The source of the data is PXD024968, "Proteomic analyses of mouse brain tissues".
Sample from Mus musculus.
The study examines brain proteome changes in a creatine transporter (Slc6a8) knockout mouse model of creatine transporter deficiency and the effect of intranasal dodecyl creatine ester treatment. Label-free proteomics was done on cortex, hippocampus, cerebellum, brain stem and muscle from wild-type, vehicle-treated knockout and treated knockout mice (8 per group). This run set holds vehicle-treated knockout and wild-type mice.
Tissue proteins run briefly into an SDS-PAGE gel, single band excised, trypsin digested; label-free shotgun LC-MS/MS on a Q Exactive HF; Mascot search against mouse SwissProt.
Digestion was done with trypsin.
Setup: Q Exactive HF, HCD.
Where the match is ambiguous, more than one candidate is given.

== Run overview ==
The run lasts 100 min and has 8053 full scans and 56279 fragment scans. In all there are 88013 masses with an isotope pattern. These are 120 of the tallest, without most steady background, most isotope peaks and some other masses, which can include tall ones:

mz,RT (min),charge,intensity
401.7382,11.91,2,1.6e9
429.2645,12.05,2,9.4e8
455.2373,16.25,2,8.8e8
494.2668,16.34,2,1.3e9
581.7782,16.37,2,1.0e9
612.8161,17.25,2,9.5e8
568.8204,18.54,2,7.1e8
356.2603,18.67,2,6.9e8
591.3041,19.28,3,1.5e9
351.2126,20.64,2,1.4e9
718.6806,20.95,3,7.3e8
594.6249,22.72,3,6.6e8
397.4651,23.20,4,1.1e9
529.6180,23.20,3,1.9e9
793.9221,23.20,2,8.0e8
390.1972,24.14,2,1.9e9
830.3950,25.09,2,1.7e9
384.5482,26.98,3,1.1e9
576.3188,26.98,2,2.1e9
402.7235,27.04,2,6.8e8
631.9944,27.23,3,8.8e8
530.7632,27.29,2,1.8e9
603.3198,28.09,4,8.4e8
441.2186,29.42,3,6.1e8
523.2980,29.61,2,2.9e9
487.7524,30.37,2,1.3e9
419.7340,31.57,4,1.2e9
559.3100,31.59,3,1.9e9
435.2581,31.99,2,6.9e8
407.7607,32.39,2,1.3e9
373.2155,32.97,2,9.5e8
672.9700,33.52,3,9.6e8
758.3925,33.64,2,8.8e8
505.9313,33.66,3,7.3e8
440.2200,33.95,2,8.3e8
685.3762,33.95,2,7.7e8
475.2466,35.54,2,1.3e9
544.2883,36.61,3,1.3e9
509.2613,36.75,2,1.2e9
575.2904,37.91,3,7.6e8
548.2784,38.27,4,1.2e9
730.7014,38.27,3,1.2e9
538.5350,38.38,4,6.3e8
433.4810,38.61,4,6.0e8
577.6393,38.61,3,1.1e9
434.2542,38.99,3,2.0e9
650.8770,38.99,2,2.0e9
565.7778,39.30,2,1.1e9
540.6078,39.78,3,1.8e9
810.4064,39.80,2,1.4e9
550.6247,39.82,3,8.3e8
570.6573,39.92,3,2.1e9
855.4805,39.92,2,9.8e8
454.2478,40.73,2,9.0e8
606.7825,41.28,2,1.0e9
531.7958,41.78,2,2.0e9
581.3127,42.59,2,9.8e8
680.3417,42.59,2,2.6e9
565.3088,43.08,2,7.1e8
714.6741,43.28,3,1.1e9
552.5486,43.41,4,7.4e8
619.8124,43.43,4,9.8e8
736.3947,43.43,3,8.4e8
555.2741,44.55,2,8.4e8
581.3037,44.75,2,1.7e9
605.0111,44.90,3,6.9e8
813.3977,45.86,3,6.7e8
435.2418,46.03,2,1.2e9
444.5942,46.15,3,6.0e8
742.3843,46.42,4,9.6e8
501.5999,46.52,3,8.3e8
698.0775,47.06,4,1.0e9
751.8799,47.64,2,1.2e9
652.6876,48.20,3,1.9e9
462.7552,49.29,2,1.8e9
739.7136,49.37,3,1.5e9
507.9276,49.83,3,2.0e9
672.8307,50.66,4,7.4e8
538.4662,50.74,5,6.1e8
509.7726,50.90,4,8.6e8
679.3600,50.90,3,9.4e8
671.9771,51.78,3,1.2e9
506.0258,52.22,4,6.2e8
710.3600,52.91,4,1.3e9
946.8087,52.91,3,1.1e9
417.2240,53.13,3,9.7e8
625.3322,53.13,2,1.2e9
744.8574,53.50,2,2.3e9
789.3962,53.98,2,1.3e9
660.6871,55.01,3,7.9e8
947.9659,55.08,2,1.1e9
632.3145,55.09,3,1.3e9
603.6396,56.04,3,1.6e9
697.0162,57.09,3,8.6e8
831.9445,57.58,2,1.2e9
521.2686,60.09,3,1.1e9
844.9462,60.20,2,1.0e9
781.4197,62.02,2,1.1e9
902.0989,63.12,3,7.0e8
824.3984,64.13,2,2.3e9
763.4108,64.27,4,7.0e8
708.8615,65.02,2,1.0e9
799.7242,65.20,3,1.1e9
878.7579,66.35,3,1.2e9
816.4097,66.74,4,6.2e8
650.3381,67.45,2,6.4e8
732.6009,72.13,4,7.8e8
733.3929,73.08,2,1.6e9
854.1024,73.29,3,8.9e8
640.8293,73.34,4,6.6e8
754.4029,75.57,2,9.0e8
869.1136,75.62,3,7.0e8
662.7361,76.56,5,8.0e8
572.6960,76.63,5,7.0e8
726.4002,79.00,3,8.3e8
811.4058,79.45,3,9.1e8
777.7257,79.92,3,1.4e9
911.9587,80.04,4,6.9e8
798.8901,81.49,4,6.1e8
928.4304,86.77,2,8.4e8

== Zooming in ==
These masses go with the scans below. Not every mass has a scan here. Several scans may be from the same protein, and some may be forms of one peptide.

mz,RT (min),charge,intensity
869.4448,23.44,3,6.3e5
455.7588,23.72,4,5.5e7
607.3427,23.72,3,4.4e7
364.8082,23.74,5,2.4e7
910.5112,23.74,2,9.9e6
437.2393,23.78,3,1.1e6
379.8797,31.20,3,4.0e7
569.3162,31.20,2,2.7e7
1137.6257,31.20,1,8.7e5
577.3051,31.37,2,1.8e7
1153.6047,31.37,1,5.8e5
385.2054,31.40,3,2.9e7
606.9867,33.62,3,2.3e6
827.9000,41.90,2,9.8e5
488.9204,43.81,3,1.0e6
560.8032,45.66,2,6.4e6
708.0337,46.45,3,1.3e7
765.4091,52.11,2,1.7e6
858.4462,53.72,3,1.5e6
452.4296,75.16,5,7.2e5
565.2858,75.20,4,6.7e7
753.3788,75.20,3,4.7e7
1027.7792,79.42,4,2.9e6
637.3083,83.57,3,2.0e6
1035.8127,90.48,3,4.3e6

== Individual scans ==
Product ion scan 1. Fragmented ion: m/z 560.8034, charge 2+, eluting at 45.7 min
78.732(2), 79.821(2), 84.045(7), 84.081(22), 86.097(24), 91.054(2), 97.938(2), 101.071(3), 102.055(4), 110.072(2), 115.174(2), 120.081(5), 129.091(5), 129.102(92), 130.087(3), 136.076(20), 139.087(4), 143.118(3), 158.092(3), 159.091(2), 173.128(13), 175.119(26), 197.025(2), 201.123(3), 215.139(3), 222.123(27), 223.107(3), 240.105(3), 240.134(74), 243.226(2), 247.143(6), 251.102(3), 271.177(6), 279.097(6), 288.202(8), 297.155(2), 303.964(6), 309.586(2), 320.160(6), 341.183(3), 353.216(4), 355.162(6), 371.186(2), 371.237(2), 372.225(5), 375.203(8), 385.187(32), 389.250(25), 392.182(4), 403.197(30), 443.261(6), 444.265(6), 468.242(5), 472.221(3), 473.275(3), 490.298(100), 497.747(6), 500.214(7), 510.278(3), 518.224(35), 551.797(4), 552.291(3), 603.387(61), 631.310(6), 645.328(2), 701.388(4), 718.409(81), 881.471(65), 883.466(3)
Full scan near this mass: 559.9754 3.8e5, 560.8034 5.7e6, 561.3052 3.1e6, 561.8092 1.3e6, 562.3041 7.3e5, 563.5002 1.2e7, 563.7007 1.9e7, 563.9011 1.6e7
Fragment matches:
a1: 84.045
imm(K-NH3): 84.081
imm(L/I): 86.097
imm(Q): 101.071
imm(Y): 136.076
y1-NH3: 158.092
y1: 175.119
internal IT: 215.139
b2-H2O: 222.123
b2-NH3: 223.107
b2: 240.134
b4-NH3++: 251.102
y2-NH3: 271.177
internal YD: 279.097
y2: 288.202
y3-H2O: 371.237
y3-NH3: 372.225
a3: 375.203
b3-H2O: 385.187
y3: 389.250
internal YDI: 392.182
b3: 403.197
y4-NH3: 473.275
y4: 490.298
b4-H2O: 500.214
b4: 518.224
p-H2O++: 551.797
p-NH3++: 552.291
y5: 603.387
b5: 631.310
y6-NH3: 701.388
y6: 718.409
y7: 881.471
Best hit: [-17.0265]-QKYDITTLR (confidence 99%)
From: Troponin T, fast skeletal muscle (Tnnt3, Q9QZ47)

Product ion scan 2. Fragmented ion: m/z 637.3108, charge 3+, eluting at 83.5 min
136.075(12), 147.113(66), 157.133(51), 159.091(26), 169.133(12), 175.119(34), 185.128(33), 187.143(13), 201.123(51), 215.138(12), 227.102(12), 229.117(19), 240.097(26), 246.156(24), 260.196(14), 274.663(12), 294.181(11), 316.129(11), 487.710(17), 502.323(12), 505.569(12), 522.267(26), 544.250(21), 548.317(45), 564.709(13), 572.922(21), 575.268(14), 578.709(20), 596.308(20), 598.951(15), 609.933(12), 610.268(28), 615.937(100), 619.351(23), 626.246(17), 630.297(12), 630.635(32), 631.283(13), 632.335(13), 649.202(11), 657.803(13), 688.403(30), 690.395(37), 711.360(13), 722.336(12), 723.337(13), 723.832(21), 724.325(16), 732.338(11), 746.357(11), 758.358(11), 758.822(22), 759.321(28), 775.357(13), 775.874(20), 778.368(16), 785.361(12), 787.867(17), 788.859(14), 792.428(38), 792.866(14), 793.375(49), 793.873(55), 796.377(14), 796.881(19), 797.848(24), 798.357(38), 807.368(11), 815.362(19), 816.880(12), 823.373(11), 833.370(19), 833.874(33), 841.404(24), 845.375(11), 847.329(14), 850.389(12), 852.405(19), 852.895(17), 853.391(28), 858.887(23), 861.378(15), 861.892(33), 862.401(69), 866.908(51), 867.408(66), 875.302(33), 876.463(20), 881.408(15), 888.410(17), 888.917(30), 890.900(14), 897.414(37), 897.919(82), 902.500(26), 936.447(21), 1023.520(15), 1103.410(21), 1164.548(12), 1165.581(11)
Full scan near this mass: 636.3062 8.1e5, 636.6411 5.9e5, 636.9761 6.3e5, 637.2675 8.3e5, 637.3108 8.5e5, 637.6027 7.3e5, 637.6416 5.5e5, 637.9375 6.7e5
Fragment matches: none made
Best hit: unassigned

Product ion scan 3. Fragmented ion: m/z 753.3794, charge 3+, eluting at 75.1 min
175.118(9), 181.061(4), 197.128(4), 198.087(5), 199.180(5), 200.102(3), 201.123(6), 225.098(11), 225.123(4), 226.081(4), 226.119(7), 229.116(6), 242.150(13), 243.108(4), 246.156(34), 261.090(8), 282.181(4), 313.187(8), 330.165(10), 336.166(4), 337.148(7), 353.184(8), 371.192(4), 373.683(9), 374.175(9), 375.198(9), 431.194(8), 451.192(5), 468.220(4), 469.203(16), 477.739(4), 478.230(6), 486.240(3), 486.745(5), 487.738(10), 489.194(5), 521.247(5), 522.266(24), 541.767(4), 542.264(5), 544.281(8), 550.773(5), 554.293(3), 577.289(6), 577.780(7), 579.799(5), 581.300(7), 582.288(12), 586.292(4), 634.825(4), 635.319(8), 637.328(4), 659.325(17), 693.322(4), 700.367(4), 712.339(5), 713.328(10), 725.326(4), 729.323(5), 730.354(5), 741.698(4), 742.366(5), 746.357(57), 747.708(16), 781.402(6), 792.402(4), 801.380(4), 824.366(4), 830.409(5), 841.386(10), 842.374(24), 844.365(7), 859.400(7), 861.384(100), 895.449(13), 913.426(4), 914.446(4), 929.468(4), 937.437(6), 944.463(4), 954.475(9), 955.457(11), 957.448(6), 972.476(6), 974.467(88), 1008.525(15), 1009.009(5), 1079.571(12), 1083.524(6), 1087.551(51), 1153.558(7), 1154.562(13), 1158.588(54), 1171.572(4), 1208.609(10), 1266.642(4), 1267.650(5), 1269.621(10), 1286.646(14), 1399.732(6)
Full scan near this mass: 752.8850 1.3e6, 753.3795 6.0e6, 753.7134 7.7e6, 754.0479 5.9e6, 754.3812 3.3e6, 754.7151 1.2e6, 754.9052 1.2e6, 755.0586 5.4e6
Fragment matches:
y1: 175.118
internal QA: 200.102
internal DL-CO: 201.123
b2-H2O: 225.098
b2-NH3: 226.081
internal DL: 229.116
internal LQ: 242.150
b2: 243.108
y2: 246.156
internal ME: 261.090
internal LQA: 313.187
y5++: 330.165
internal ELQ-H2O: 353.184
internal ELQ: 371.192
y6++: 373.683
internal LME: 374.175
y3: 375.198
y7++: 431.194
b4-H2O: 468.220
b4-NH3: 469.203
b8-H2O++: 477.739
b8-NH3++: 478.230
b8++: 486.745
y8++: 487.738
y4: 522.266
b9-H2O++: 541.767
b9-NH3++: 542.264
y9++: 544.281
b9++: 550.773
b10-H2O++: 577.289
b10-NH3++: 577.780
y10++: 579.799
b5-H2O: 581.300
b5-NH3: 582.288
b10++: 586.292
y11-H2O++: 634.825
y11-NH3++: 635.319
y5: 659.325
y12++: 700.367
b6-H2O: 712.339
b6-NH3: 713.328
y6-NH3: 729.323
b6: 730.354
y6: 746.357
p-NH3+++: 747.708
y14++: 830.409
b7-H2O: 841.386
b7-NH3: 842.374
y7-NH3: 844.365
b7: 859.400
y7: 861.384
y16++: 944.463
b8-H2O: 954.475
b8-NH3: 955.457
y8-NH3: 957.448
b8: 972.476
y8: 974.467
y9: 1087.551
b10-H2O: 1153.558
y10: 1158.588
b10: 1171.572
b11-H2O: 1266.642
b11-H2O isotope: 1267.650
y11-NH3: 1269.621
y11: 1286.646
y12: 1399.732
Best hit: QNKDLMELQALIDSHFEAR (confidence 99%)
From: Troponin T, fast skeletal muscle (Tnnt3, Q9QZ47)

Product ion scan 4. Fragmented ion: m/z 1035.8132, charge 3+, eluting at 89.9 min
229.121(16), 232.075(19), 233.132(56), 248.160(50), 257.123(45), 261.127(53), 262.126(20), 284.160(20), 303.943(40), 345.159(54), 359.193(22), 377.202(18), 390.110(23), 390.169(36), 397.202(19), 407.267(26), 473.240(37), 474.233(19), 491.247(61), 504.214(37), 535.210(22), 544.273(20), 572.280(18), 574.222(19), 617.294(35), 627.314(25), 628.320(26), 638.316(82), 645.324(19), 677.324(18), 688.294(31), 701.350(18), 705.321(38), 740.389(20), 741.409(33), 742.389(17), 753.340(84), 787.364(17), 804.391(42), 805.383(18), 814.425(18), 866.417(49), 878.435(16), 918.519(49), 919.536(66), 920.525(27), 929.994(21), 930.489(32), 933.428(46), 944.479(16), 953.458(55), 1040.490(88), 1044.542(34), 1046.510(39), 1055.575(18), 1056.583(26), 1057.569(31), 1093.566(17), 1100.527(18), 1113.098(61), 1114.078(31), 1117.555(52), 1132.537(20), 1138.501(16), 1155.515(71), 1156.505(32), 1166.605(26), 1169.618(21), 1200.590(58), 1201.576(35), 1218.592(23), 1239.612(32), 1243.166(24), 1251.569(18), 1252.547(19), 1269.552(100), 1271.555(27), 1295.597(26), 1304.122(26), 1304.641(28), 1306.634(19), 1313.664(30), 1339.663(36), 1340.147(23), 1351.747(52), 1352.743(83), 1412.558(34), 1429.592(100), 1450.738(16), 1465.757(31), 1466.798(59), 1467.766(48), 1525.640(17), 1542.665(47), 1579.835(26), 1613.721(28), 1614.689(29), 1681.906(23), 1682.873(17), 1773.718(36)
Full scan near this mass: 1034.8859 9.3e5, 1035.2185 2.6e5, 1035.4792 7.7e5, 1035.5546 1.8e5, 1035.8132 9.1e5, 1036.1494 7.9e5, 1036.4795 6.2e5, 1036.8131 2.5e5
Fragment matches: none made
Best hit: not identified
Part of the spectrum fits: AGQYDGLVELATIC[+57.0215]ALC[+57.0215]NDSSLDFNETK, charge 3, m/z 1035.48; its peaks: y2 248.160, b3 257.123, y3 377.202, y4 491.247, y5 638.316, b7 705.321, y6 753.340, b8 804.391, b9 933.428, y8 953.458, y9 1040.490, b10 1046.510, b11 1117.555, y10 1155.515, b12 1218.592, y11 1269.552, y12 1429.592, y13 1542.665, y14 1613.721

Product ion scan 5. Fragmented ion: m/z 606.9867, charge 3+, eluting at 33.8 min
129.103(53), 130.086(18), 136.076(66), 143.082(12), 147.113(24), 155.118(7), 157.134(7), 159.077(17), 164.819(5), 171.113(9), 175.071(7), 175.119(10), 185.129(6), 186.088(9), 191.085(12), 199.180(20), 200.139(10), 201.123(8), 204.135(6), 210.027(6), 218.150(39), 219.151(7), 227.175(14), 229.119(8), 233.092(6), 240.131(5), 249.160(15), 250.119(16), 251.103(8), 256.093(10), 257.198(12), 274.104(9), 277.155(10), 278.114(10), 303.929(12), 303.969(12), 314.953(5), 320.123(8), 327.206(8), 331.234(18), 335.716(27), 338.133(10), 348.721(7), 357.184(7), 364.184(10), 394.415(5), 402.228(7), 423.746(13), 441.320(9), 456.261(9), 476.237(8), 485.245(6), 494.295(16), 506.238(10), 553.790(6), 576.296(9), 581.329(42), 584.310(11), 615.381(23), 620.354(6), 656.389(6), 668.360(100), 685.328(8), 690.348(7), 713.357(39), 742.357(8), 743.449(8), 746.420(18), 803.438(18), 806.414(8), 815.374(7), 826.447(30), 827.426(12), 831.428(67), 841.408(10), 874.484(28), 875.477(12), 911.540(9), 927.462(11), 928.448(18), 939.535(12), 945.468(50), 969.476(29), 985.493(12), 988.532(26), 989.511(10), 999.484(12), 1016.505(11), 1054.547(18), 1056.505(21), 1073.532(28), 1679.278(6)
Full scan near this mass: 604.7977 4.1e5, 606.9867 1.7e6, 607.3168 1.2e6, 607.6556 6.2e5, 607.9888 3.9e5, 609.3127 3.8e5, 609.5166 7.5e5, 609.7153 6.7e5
Fragment matches:
b2++: 129.103
y1-NH3: 130.086
imm(Y): 136.076
y1: 147.113
internal AL-CO: 157.134
internal SS: 175.071
internal AL: 185.129
internal AN: 186.088
y2-H2O: 200.139
y2-NH3: 201.123
y2: 218.150
y2 isotope: 219.151
internal YS-H2O: 233.092
internal YL-CO: 249.160
internal NY-CO: 250.119
internal YS: 251.103
b2: 257.198
internal YL: 277.155
internal NY: 278.114
internal YSS-H2O: 320.123
y3: 331.234
internal YSS: 338.133
b8++: 402.228
b4: 441.320
y4: 494.295
b11++: 576.296
y5: 581.329
b6: 615.381
y6: 668.360
b7: 746.420
b8: 803.438
y7: 831.428
b9: 874.484
y8-H2O: 927.462
y8-NH3: 928.448
y8: 945.468
b10: 988.532
y9-NH3: 999.484
y9: 1016.505
y10-NH3: 1056.505
y10: 1073.532
Best hit: KKALSSMGANYSSYLAK (confidence 99%)
From: Troponin T, fast skeletal muscle (Tnnt3, Q9QZ47)

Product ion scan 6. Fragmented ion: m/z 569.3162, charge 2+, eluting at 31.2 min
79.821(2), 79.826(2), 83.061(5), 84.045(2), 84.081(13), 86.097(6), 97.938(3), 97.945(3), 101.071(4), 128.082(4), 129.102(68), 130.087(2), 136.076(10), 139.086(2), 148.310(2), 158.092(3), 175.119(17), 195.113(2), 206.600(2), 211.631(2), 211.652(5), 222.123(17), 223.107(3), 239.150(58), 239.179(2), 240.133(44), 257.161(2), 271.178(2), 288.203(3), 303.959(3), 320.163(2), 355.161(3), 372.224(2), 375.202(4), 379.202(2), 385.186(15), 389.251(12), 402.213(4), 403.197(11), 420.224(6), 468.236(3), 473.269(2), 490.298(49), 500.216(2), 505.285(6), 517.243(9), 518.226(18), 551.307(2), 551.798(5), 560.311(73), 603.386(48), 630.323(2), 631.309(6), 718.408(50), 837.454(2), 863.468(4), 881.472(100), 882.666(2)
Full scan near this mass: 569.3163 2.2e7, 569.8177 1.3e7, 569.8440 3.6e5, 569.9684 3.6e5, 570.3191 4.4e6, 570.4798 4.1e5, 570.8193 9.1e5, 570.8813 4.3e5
Compared with scan 1, this peptide measures about 17.03 Da heavier. Recurring here: that scan's y1, y2, y3, y4, y5, y6 and y7. Shifted by that mass: that scan's b2 to 257.161, b3 to 420.224.
Fragment matches:
imm(Q-NH3): 84.045
imm(K-NH3): 84.081
imm(L/I): 86.097
a1: 101.071
imm(Y): 136.076
y1-NH3: 158.092
y1: 175.119
b2-H2O: 239.150
b2-NH3: 240.133
b2: 257.161
y2-NH3: 271.178
y2: 288.203
y3-NH3: 372.224
y3: 389.251
b3-H2O: 402.213
b3-NH3: 403.197
b3: 420.224
y4-NH3: 473.269
y4: 490.298
y8++: 505.285
b4-H2O: 517.243
b4-NH3: 518.226
p-H2O++: 560.311
y5: 603.386
b5-H2O: 630.323
b5-NH3: 631.309
y6: 718.408
y7-H2O: 863.468
y7: 881.472
Best hit: QKYDITTLR (confidence 99%)
From: Troponin T, fast skeletal muscle (Tnnt3, Q9QZ47)

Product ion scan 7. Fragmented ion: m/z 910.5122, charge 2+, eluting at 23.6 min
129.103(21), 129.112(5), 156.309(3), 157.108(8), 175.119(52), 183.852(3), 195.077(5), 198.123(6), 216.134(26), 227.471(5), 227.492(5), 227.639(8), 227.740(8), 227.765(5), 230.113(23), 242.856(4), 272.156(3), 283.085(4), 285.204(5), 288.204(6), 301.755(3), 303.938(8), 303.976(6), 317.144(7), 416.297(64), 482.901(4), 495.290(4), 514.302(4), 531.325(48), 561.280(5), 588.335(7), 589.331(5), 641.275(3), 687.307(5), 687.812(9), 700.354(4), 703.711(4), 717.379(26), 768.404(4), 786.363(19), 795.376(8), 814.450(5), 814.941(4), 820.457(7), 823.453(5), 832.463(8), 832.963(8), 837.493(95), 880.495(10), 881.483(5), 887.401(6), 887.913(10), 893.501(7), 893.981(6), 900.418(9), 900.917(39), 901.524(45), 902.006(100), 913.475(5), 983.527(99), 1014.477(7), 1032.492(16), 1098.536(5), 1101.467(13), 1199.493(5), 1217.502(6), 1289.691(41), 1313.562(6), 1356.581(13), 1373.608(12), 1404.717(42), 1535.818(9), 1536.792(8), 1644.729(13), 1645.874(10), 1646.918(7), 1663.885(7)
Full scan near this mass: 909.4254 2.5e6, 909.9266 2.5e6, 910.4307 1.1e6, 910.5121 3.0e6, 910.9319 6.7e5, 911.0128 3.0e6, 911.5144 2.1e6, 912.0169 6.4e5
Fragment matches:
a1: 129.112
y1-H2O: 157.108
y1: 175.119
b2: 285.204
y2: 288.204
y3: 416.297
y4-NH3: 514.302
y4: 531.325
y13++: 768.404
b14-H2O++: 814.450
b14-NH3++: 814.941
b7-NH3: 820.457
b14++: 823.453
y14++: 832.463
y14++ isotope: 832.963
b7: 837.493
p-NH3++: 902.006
y8: 983.527
y9: 1098.536
b11: 1289.691
b12: 1404.717
y13: 1535.818
Best hit: RKPLNIDHLSDDKLR (confidence 99%)
From: Troponin T, fast skeletal muscle (Tnnt3, Q9QZ47)

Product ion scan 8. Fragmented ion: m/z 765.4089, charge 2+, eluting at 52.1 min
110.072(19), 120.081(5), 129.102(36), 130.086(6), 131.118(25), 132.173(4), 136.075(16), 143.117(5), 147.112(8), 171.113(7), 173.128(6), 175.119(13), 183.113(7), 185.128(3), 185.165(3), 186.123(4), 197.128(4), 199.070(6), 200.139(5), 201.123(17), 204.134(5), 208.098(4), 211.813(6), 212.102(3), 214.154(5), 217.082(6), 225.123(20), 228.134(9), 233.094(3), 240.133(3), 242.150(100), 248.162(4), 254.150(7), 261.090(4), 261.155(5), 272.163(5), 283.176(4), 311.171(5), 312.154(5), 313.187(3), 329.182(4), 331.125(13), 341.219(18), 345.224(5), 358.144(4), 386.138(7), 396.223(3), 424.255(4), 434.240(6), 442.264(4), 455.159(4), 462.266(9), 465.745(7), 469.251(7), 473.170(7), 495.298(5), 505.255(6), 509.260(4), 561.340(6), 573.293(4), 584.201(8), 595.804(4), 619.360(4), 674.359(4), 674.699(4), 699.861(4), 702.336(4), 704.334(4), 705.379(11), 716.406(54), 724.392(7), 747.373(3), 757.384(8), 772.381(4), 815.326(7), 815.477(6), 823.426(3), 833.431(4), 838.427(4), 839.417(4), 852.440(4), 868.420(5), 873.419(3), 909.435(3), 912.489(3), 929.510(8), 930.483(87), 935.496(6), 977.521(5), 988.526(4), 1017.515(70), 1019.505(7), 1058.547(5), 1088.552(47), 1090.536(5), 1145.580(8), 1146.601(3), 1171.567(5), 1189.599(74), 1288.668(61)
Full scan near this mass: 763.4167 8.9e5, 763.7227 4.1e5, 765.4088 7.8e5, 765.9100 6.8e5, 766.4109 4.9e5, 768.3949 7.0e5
Fragment matches:
internal GL-CO: 143.117
internal GL: 171.113
internal VT-CO: 173.128
y1: 175.119
internal VT-H2O: 183.113
internal QV-CO: 200.139
internal VT: 201.123
a2: 214.154
b2-NH3: 225.123
internal QV: 228.134
b2: 242.150
internal VTA-H2O: 254.150
internal VTA: 272.163
internal QVT-H2O: 311.171
internal QVT: 329.182
b3: 341.219
y3: 345.224
b4-H2O: 424.255
b4: 442.264
y8++: 465.745
b5-H2O: 495.298
y4: 505.255
y9++: 509.260
y13-H2O++: 699.861
y7: 833.431
y8: 930.483
y9: 1017.515
y10: 1088.552
y11: 1189.599
y12: 1288.668
Best hit: LQVTASPQSLC[+57.0215]GLR (confidence 99%)
From: Murinoglobulin-1 (Mug1, P28665) (or a close relative)

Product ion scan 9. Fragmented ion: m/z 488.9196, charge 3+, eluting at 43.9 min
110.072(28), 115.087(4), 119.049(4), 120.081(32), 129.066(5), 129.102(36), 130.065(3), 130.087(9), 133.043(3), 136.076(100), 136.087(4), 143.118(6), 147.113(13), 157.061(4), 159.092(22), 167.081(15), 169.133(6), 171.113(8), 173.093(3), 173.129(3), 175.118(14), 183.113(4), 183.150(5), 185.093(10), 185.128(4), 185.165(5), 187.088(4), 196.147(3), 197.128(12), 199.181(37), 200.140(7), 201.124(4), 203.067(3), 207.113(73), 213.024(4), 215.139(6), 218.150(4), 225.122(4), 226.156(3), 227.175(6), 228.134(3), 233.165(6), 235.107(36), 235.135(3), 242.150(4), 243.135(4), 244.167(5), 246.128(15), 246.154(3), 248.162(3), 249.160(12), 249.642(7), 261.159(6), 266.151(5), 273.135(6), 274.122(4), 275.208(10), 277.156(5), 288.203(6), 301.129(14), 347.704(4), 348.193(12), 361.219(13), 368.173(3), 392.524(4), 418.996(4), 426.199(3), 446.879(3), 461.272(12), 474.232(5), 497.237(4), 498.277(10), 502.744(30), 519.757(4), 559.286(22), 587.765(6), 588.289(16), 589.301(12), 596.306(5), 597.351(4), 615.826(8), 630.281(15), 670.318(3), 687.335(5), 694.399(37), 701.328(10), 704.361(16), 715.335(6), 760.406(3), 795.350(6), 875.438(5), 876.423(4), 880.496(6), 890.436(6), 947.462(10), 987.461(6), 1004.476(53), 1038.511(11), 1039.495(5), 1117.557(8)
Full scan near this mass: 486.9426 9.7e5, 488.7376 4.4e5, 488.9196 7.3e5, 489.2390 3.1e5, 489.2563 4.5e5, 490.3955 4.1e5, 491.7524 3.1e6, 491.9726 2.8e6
Fragment matches:
y1-H2O: 129.102
y1-NH3: 130.087
imm(Y): 136.076
internal LG-CO: 143.118
y1: 147.113
imm(W): 159.092
internal LG: 171.113
internal LL-CO: 199.181
a2: 207.113
internal LL: 227.175
internal LGG: 228.134
b2: 235.107
internal YL-CO: 249.160
internal WN-CO: 273.135
y2: 275.208
internal YL: 277.156
internal WN: 301.129
b3: 348.193
b4: 461.272
y8++: 474.232
y9++: 502.744
y10++: 559.286
y11++: 615.826
y6-NH3: 687.335
y6: 704.361
b8: 875.438
y7: 890.436
y8: 947.462
b9-NH3: 987.461
b9: 1004.476
y10: 1117.557
Best hit: AYLLGGWNEGEKK (confidence 99%)
From: a variant or close relative of Kelch-like protein 31 (Klhl31, Q8BWA5)

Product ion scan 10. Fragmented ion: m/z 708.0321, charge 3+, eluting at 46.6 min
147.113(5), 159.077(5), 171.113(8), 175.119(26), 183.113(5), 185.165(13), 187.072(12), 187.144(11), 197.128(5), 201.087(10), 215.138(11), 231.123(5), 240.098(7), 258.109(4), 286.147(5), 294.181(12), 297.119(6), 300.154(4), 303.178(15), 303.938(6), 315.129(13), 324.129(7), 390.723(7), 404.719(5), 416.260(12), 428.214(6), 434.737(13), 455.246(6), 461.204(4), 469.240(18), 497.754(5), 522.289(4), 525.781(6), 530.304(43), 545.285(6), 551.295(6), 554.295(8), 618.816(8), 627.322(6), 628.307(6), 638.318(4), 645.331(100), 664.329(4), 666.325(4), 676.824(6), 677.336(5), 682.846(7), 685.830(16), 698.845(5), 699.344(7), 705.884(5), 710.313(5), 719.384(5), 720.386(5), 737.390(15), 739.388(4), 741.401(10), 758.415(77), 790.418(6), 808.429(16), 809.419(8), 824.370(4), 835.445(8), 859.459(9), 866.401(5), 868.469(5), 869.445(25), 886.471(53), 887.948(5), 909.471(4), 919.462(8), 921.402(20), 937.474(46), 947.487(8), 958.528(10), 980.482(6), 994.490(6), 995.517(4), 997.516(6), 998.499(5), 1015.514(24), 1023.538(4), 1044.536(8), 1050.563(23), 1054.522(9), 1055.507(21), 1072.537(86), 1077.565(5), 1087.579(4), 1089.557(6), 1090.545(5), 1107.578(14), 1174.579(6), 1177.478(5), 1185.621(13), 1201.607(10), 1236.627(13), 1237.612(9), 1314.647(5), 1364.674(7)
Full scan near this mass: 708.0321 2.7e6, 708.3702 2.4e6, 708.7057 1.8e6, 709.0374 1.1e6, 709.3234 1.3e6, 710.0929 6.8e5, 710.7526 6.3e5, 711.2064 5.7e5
Fragment matches: none made
Best hit: unidentified

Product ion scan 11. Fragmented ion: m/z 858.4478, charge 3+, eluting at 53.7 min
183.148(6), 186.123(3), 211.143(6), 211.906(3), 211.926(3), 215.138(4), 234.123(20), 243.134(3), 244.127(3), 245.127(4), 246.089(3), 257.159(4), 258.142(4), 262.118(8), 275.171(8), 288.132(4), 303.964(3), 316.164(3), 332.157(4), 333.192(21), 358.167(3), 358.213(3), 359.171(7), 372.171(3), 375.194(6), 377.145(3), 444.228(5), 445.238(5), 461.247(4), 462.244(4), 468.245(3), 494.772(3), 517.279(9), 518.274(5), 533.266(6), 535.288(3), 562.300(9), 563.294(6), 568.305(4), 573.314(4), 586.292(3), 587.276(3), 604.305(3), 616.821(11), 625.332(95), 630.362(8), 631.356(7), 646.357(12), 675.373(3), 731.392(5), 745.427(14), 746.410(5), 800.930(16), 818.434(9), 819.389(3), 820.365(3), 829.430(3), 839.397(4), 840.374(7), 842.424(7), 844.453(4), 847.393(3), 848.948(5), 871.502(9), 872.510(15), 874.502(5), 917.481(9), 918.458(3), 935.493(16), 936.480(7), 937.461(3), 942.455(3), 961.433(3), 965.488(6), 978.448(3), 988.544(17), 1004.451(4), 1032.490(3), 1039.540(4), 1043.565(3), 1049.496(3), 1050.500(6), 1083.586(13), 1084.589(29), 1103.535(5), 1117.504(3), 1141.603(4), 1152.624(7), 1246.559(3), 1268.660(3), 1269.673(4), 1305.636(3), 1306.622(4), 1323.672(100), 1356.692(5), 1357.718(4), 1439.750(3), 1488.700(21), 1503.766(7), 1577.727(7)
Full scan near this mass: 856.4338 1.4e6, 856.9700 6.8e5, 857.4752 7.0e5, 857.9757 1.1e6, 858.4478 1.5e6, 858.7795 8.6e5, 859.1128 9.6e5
Fragment matches: none made
Best hit: no confident match

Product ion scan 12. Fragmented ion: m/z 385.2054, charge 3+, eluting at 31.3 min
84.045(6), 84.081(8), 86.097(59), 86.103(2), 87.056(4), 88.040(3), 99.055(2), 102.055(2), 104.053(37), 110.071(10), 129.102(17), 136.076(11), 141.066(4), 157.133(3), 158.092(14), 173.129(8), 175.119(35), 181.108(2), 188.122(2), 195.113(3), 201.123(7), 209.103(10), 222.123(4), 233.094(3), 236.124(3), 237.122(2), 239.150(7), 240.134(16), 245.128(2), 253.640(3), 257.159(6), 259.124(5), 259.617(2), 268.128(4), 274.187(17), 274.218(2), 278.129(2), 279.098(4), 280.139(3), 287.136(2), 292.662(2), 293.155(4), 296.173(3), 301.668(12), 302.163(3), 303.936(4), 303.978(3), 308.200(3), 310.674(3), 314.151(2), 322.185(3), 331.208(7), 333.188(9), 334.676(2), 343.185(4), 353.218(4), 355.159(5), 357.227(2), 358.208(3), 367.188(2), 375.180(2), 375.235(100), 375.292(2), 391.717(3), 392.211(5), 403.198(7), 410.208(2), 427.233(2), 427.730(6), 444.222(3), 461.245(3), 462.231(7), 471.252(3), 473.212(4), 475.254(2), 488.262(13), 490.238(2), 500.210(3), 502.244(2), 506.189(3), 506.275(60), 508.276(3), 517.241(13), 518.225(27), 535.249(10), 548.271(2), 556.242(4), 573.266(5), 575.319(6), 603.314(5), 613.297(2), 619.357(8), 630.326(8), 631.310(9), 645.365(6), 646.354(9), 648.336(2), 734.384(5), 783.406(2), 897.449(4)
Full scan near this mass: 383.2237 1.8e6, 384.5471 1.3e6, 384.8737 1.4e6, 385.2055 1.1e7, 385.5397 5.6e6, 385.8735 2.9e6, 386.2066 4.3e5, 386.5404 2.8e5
Fragment matches:
imm(Q-NH3): 84.045
imm(K-NH3): 84.081
imm(L/I): 86.097
imm(D): 88.040
imm(M): 104.053
imm(Y): 136.076
y1-NH3: 158.092
internal TV-CO: 173.129
y1: 175.119
y3++: 188.122
internal TV: 201.123
internal MT: 233.094
b2-H2O: 239.150
b2-NH3: 240.134
y4-NH3++: 245.128
y4++: 253.640
b2: 257.159
b4-H2O++: 259.124
b4-NH3++: 259.617
b4++: 268.128
y2: 274.187
internal YD: 279.098
y5-NH3++: 301.668
y3-H2O: 357.227
y3-NH3: 358.208
y3: 375.235
b3-NH3: 403.198
y4-H2O: 488.262
y4: 506.275
b4-H2O: 517.241
b4-NH3: 518.225
b4: 535.249
y5: 619.357
b5-H2O: 630.326
b5-NH3: 631.310
b5: 648.336
y6: 734.384
y7: 897.449
Best hit: QKYDIMTVR (confidence 99%)
From: a variant or close relative of Troponin T, fast skeletal muscle (Tnnt3, Q9QZ47)

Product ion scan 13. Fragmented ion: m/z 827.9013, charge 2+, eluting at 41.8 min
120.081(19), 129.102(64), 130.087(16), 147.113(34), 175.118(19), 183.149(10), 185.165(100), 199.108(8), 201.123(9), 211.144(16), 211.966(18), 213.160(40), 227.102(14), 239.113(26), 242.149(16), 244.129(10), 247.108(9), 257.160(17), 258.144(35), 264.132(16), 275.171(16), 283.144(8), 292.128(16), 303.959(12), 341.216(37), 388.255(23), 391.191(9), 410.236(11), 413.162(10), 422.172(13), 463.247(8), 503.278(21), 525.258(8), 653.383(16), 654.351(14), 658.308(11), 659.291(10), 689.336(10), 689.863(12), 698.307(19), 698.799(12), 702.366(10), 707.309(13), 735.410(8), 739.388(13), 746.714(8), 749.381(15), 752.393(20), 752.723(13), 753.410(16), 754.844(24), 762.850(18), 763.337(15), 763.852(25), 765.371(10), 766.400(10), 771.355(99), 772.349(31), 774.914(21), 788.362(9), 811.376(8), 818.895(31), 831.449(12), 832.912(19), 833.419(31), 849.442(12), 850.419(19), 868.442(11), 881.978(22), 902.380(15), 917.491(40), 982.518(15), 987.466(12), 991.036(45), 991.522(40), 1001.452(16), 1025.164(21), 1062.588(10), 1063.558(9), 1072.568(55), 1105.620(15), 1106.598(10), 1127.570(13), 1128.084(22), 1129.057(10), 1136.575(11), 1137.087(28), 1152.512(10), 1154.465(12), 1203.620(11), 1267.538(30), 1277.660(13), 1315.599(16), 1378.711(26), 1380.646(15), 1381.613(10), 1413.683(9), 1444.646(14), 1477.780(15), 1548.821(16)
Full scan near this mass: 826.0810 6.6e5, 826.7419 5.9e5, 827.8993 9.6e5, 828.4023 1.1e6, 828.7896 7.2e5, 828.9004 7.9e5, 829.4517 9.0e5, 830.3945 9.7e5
Fragment matches:
imm(F): 120.081
y1-H2O: 129.102
y1-NH3: 130.087
y1: 147.113
a2: 183.149
b2: 211.144
y2-H2O: 257.160
y2-NH3: 258.144
y2: 275.171
y3: 388.255
internal PEGE: 413.162
y4: 503.278
b6: 654.351
y11++: 658.308
b7-H2O: 735.410
b7: 753.410
b13++: 754.844
y13-NH3++: 762.850
y6: 765.371
y13++: 771.355
p-H2O++: 818.895
y7: 902.380
y8: 1001.452
b10: 1152.512
b11: 1267.538
y11: 1315.599
y12: 1444.646
Best hit: IPEGEKVDFDDIQK with a sodium ion in place of a proton (+21.982 Da) (unlocalised) (confidence 90%)
From: Troponin T, fast skeletal muscle (Tnnt3, Q9QZ47)

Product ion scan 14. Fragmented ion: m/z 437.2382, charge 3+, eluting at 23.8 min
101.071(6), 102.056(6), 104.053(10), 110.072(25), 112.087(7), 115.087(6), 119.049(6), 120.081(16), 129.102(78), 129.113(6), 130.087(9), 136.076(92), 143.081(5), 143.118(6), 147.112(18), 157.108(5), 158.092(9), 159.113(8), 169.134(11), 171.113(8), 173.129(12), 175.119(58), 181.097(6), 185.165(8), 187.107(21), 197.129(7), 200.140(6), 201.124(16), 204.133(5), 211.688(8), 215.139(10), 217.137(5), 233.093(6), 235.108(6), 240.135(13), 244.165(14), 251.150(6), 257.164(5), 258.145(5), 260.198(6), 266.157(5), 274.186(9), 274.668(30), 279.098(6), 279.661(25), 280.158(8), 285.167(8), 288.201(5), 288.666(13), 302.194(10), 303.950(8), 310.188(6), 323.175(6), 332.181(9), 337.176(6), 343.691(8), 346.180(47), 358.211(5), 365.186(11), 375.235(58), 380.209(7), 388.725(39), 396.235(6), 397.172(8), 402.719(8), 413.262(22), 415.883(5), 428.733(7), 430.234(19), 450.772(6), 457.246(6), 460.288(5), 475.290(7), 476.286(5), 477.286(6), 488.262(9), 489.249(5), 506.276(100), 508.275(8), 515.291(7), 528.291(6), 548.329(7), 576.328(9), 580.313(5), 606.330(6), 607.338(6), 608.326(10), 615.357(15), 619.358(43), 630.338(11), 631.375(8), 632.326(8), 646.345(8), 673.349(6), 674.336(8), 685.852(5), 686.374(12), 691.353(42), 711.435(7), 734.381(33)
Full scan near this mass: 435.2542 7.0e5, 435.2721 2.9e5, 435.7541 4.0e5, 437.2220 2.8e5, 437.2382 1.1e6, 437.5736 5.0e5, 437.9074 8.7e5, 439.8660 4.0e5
Relative to scan 12, this peptide measures about 156.10 Da heavier. Recurring here: that scan's y1, y2, y3, y4, y5 and y6. Moved by the same mass, divided by the ion's charge: scan 12's b2 to 413.262 (b3 here), b4 to 691.353 (b5 here), b4++ to 346.180 (b5++ here).
Fragment matches:
imm(Q): 101.071
imm(M): 104.053
imm(R-NH3): 112.087
a1: 129.113
imm(Y): 136.076
y1-H2O: 157.108
y1-NH3: 158.092
internal TV-CO: 173.129
y1: 175.119
internal TV: 201.124
internal MT: 233.093
y2: 274.186
internal YD: 279.098
b4-H2O++: 279.661
b2: 285.167
b4++: 288.666
b5-H2O++: 337.176
b5++: 346.180
y3-NH3: 358.211
y3: 375.235
b3-NH3: 396.235
b6++: 402.719
b3: 413.262
y4-H2O: 488.262
y4-NH3: 489.249
y4: 506.276
a4: 548.329
b4: 576.328
y5: 619.358
b5: 691.353
y6: 734.381
Best hit: RQKYDIMTVR (confidence 99%)
From: a variant or close relative of Troponin T, fast skeletal muscle (Tnnt3, Q9QZ47)

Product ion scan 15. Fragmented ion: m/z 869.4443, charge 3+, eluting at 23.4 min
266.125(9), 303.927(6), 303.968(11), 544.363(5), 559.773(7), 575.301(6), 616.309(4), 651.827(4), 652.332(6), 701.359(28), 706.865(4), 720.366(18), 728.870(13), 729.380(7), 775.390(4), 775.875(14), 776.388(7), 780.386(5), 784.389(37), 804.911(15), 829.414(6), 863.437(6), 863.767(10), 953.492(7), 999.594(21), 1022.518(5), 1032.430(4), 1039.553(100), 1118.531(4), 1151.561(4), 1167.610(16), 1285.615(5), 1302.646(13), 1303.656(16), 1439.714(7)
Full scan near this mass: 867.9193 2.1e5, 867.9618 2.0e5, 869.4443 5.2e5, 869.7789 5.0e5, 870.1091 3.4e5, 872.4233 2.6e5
Fragment matches:
internal HQ: 266.125
b10++: 559.773
y11-H2O++: 575.301
b11++: 616.309
b12++: 651.827
b12++ isotope: 652.332
y7: 701.359
b13++: 720.366
b14-H2O++: 775.390
b14-NH3++: 775.875
b14++: 784.389
y8: 829.414
p-H2O+++: 863.437
p-NH3+++: 863.767
b17++: 953.492
y10-NH3: 1022.518
y10: 1039.553
b10: 1118.531
y11: 1167.610
b12-NH3: 1285.615
b12: 1302.646
p++: 1303.656
b13: 1439.714
Best hit: QGHREPVQGEIAHQPLQPTGPSSR (confidence 90%)
From: Histidine rich calcium binding protein (Hrc, G5E8J6)

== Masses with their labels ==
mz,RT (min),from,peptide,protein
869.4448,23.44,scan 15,QGHREPVQGEIAHQPLQPTGPSSR,Hrc
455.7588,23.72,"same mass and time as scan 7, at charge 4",RKPLNIDHLSDDKLR,Tnnt3
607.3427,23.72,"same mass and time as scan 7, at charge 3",RKPLNIDHLSDDKLR,Tnnt3
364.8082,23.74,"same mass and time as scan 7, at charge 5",RKPLNIDHLSDDKLR,Tnnt3
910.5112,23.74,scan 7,RKPLNIDHLSDDKLR,Tnnt3
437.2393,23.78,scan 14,RQKYDIMTVR,a variant or close relative of Tnnt3
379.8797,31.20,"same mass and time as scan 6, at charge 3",QKYDITTLR,Tnnt3
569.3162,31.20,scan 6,QKYDITTLR,Tnnt3
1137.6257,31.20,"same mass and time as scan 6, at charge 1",QKYDITTLR,Tnnt3
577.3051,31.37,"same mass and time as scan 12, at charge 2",QKYDIMTVR,a variant or close relative of Tnnt3
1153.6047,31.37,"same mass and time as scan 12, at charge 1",QKYDIMTVR,a variant or close relative of Tnnt3
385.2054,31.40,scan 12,QKYDIMTVR,a variant or close relative of Tnnt3
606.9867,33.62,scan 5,KKALSSMGANYSSYLAK,Tnnt3
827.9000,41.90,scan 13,IPEGEKVDFDDIQK with a sodium ion in place of a proton (+21.982 Da) (unlocalised),Tnnt3
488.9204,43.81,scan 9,AYLLGGWNEGEKK,a variant or close relative of Klhl31
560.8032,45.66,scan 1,[-17.0265]-QKYDITTLR,Tnnt3
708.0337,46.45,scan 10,unlabelled,-
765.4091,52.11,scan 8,LQVTASPQSLC[+57.0215]GLR,Mug1 (or a close relative)
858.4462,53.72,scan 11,unlabelled,-
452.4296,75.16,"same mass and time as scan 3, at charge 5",QNKDLMELQALIDSHFEAR,Tnnt3
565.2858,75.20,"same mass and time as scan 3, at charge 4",QNKDLMELQALIDSHFEAR,Tnnt3
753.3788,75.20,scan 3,QNKDLMELQALIDSHFEAR,Tnnt3
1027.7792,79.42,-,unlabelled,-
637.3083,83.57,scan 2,unlabelled,-
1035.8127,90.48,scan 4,unlabelled,-

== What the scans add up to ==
- Scans 1, 3, 5, 6, 7, 12, 13 and 14: 7 peptides of Troponin T, fast skeletal muscle (Tnnt3, Q9QZ47) or of its close relatives.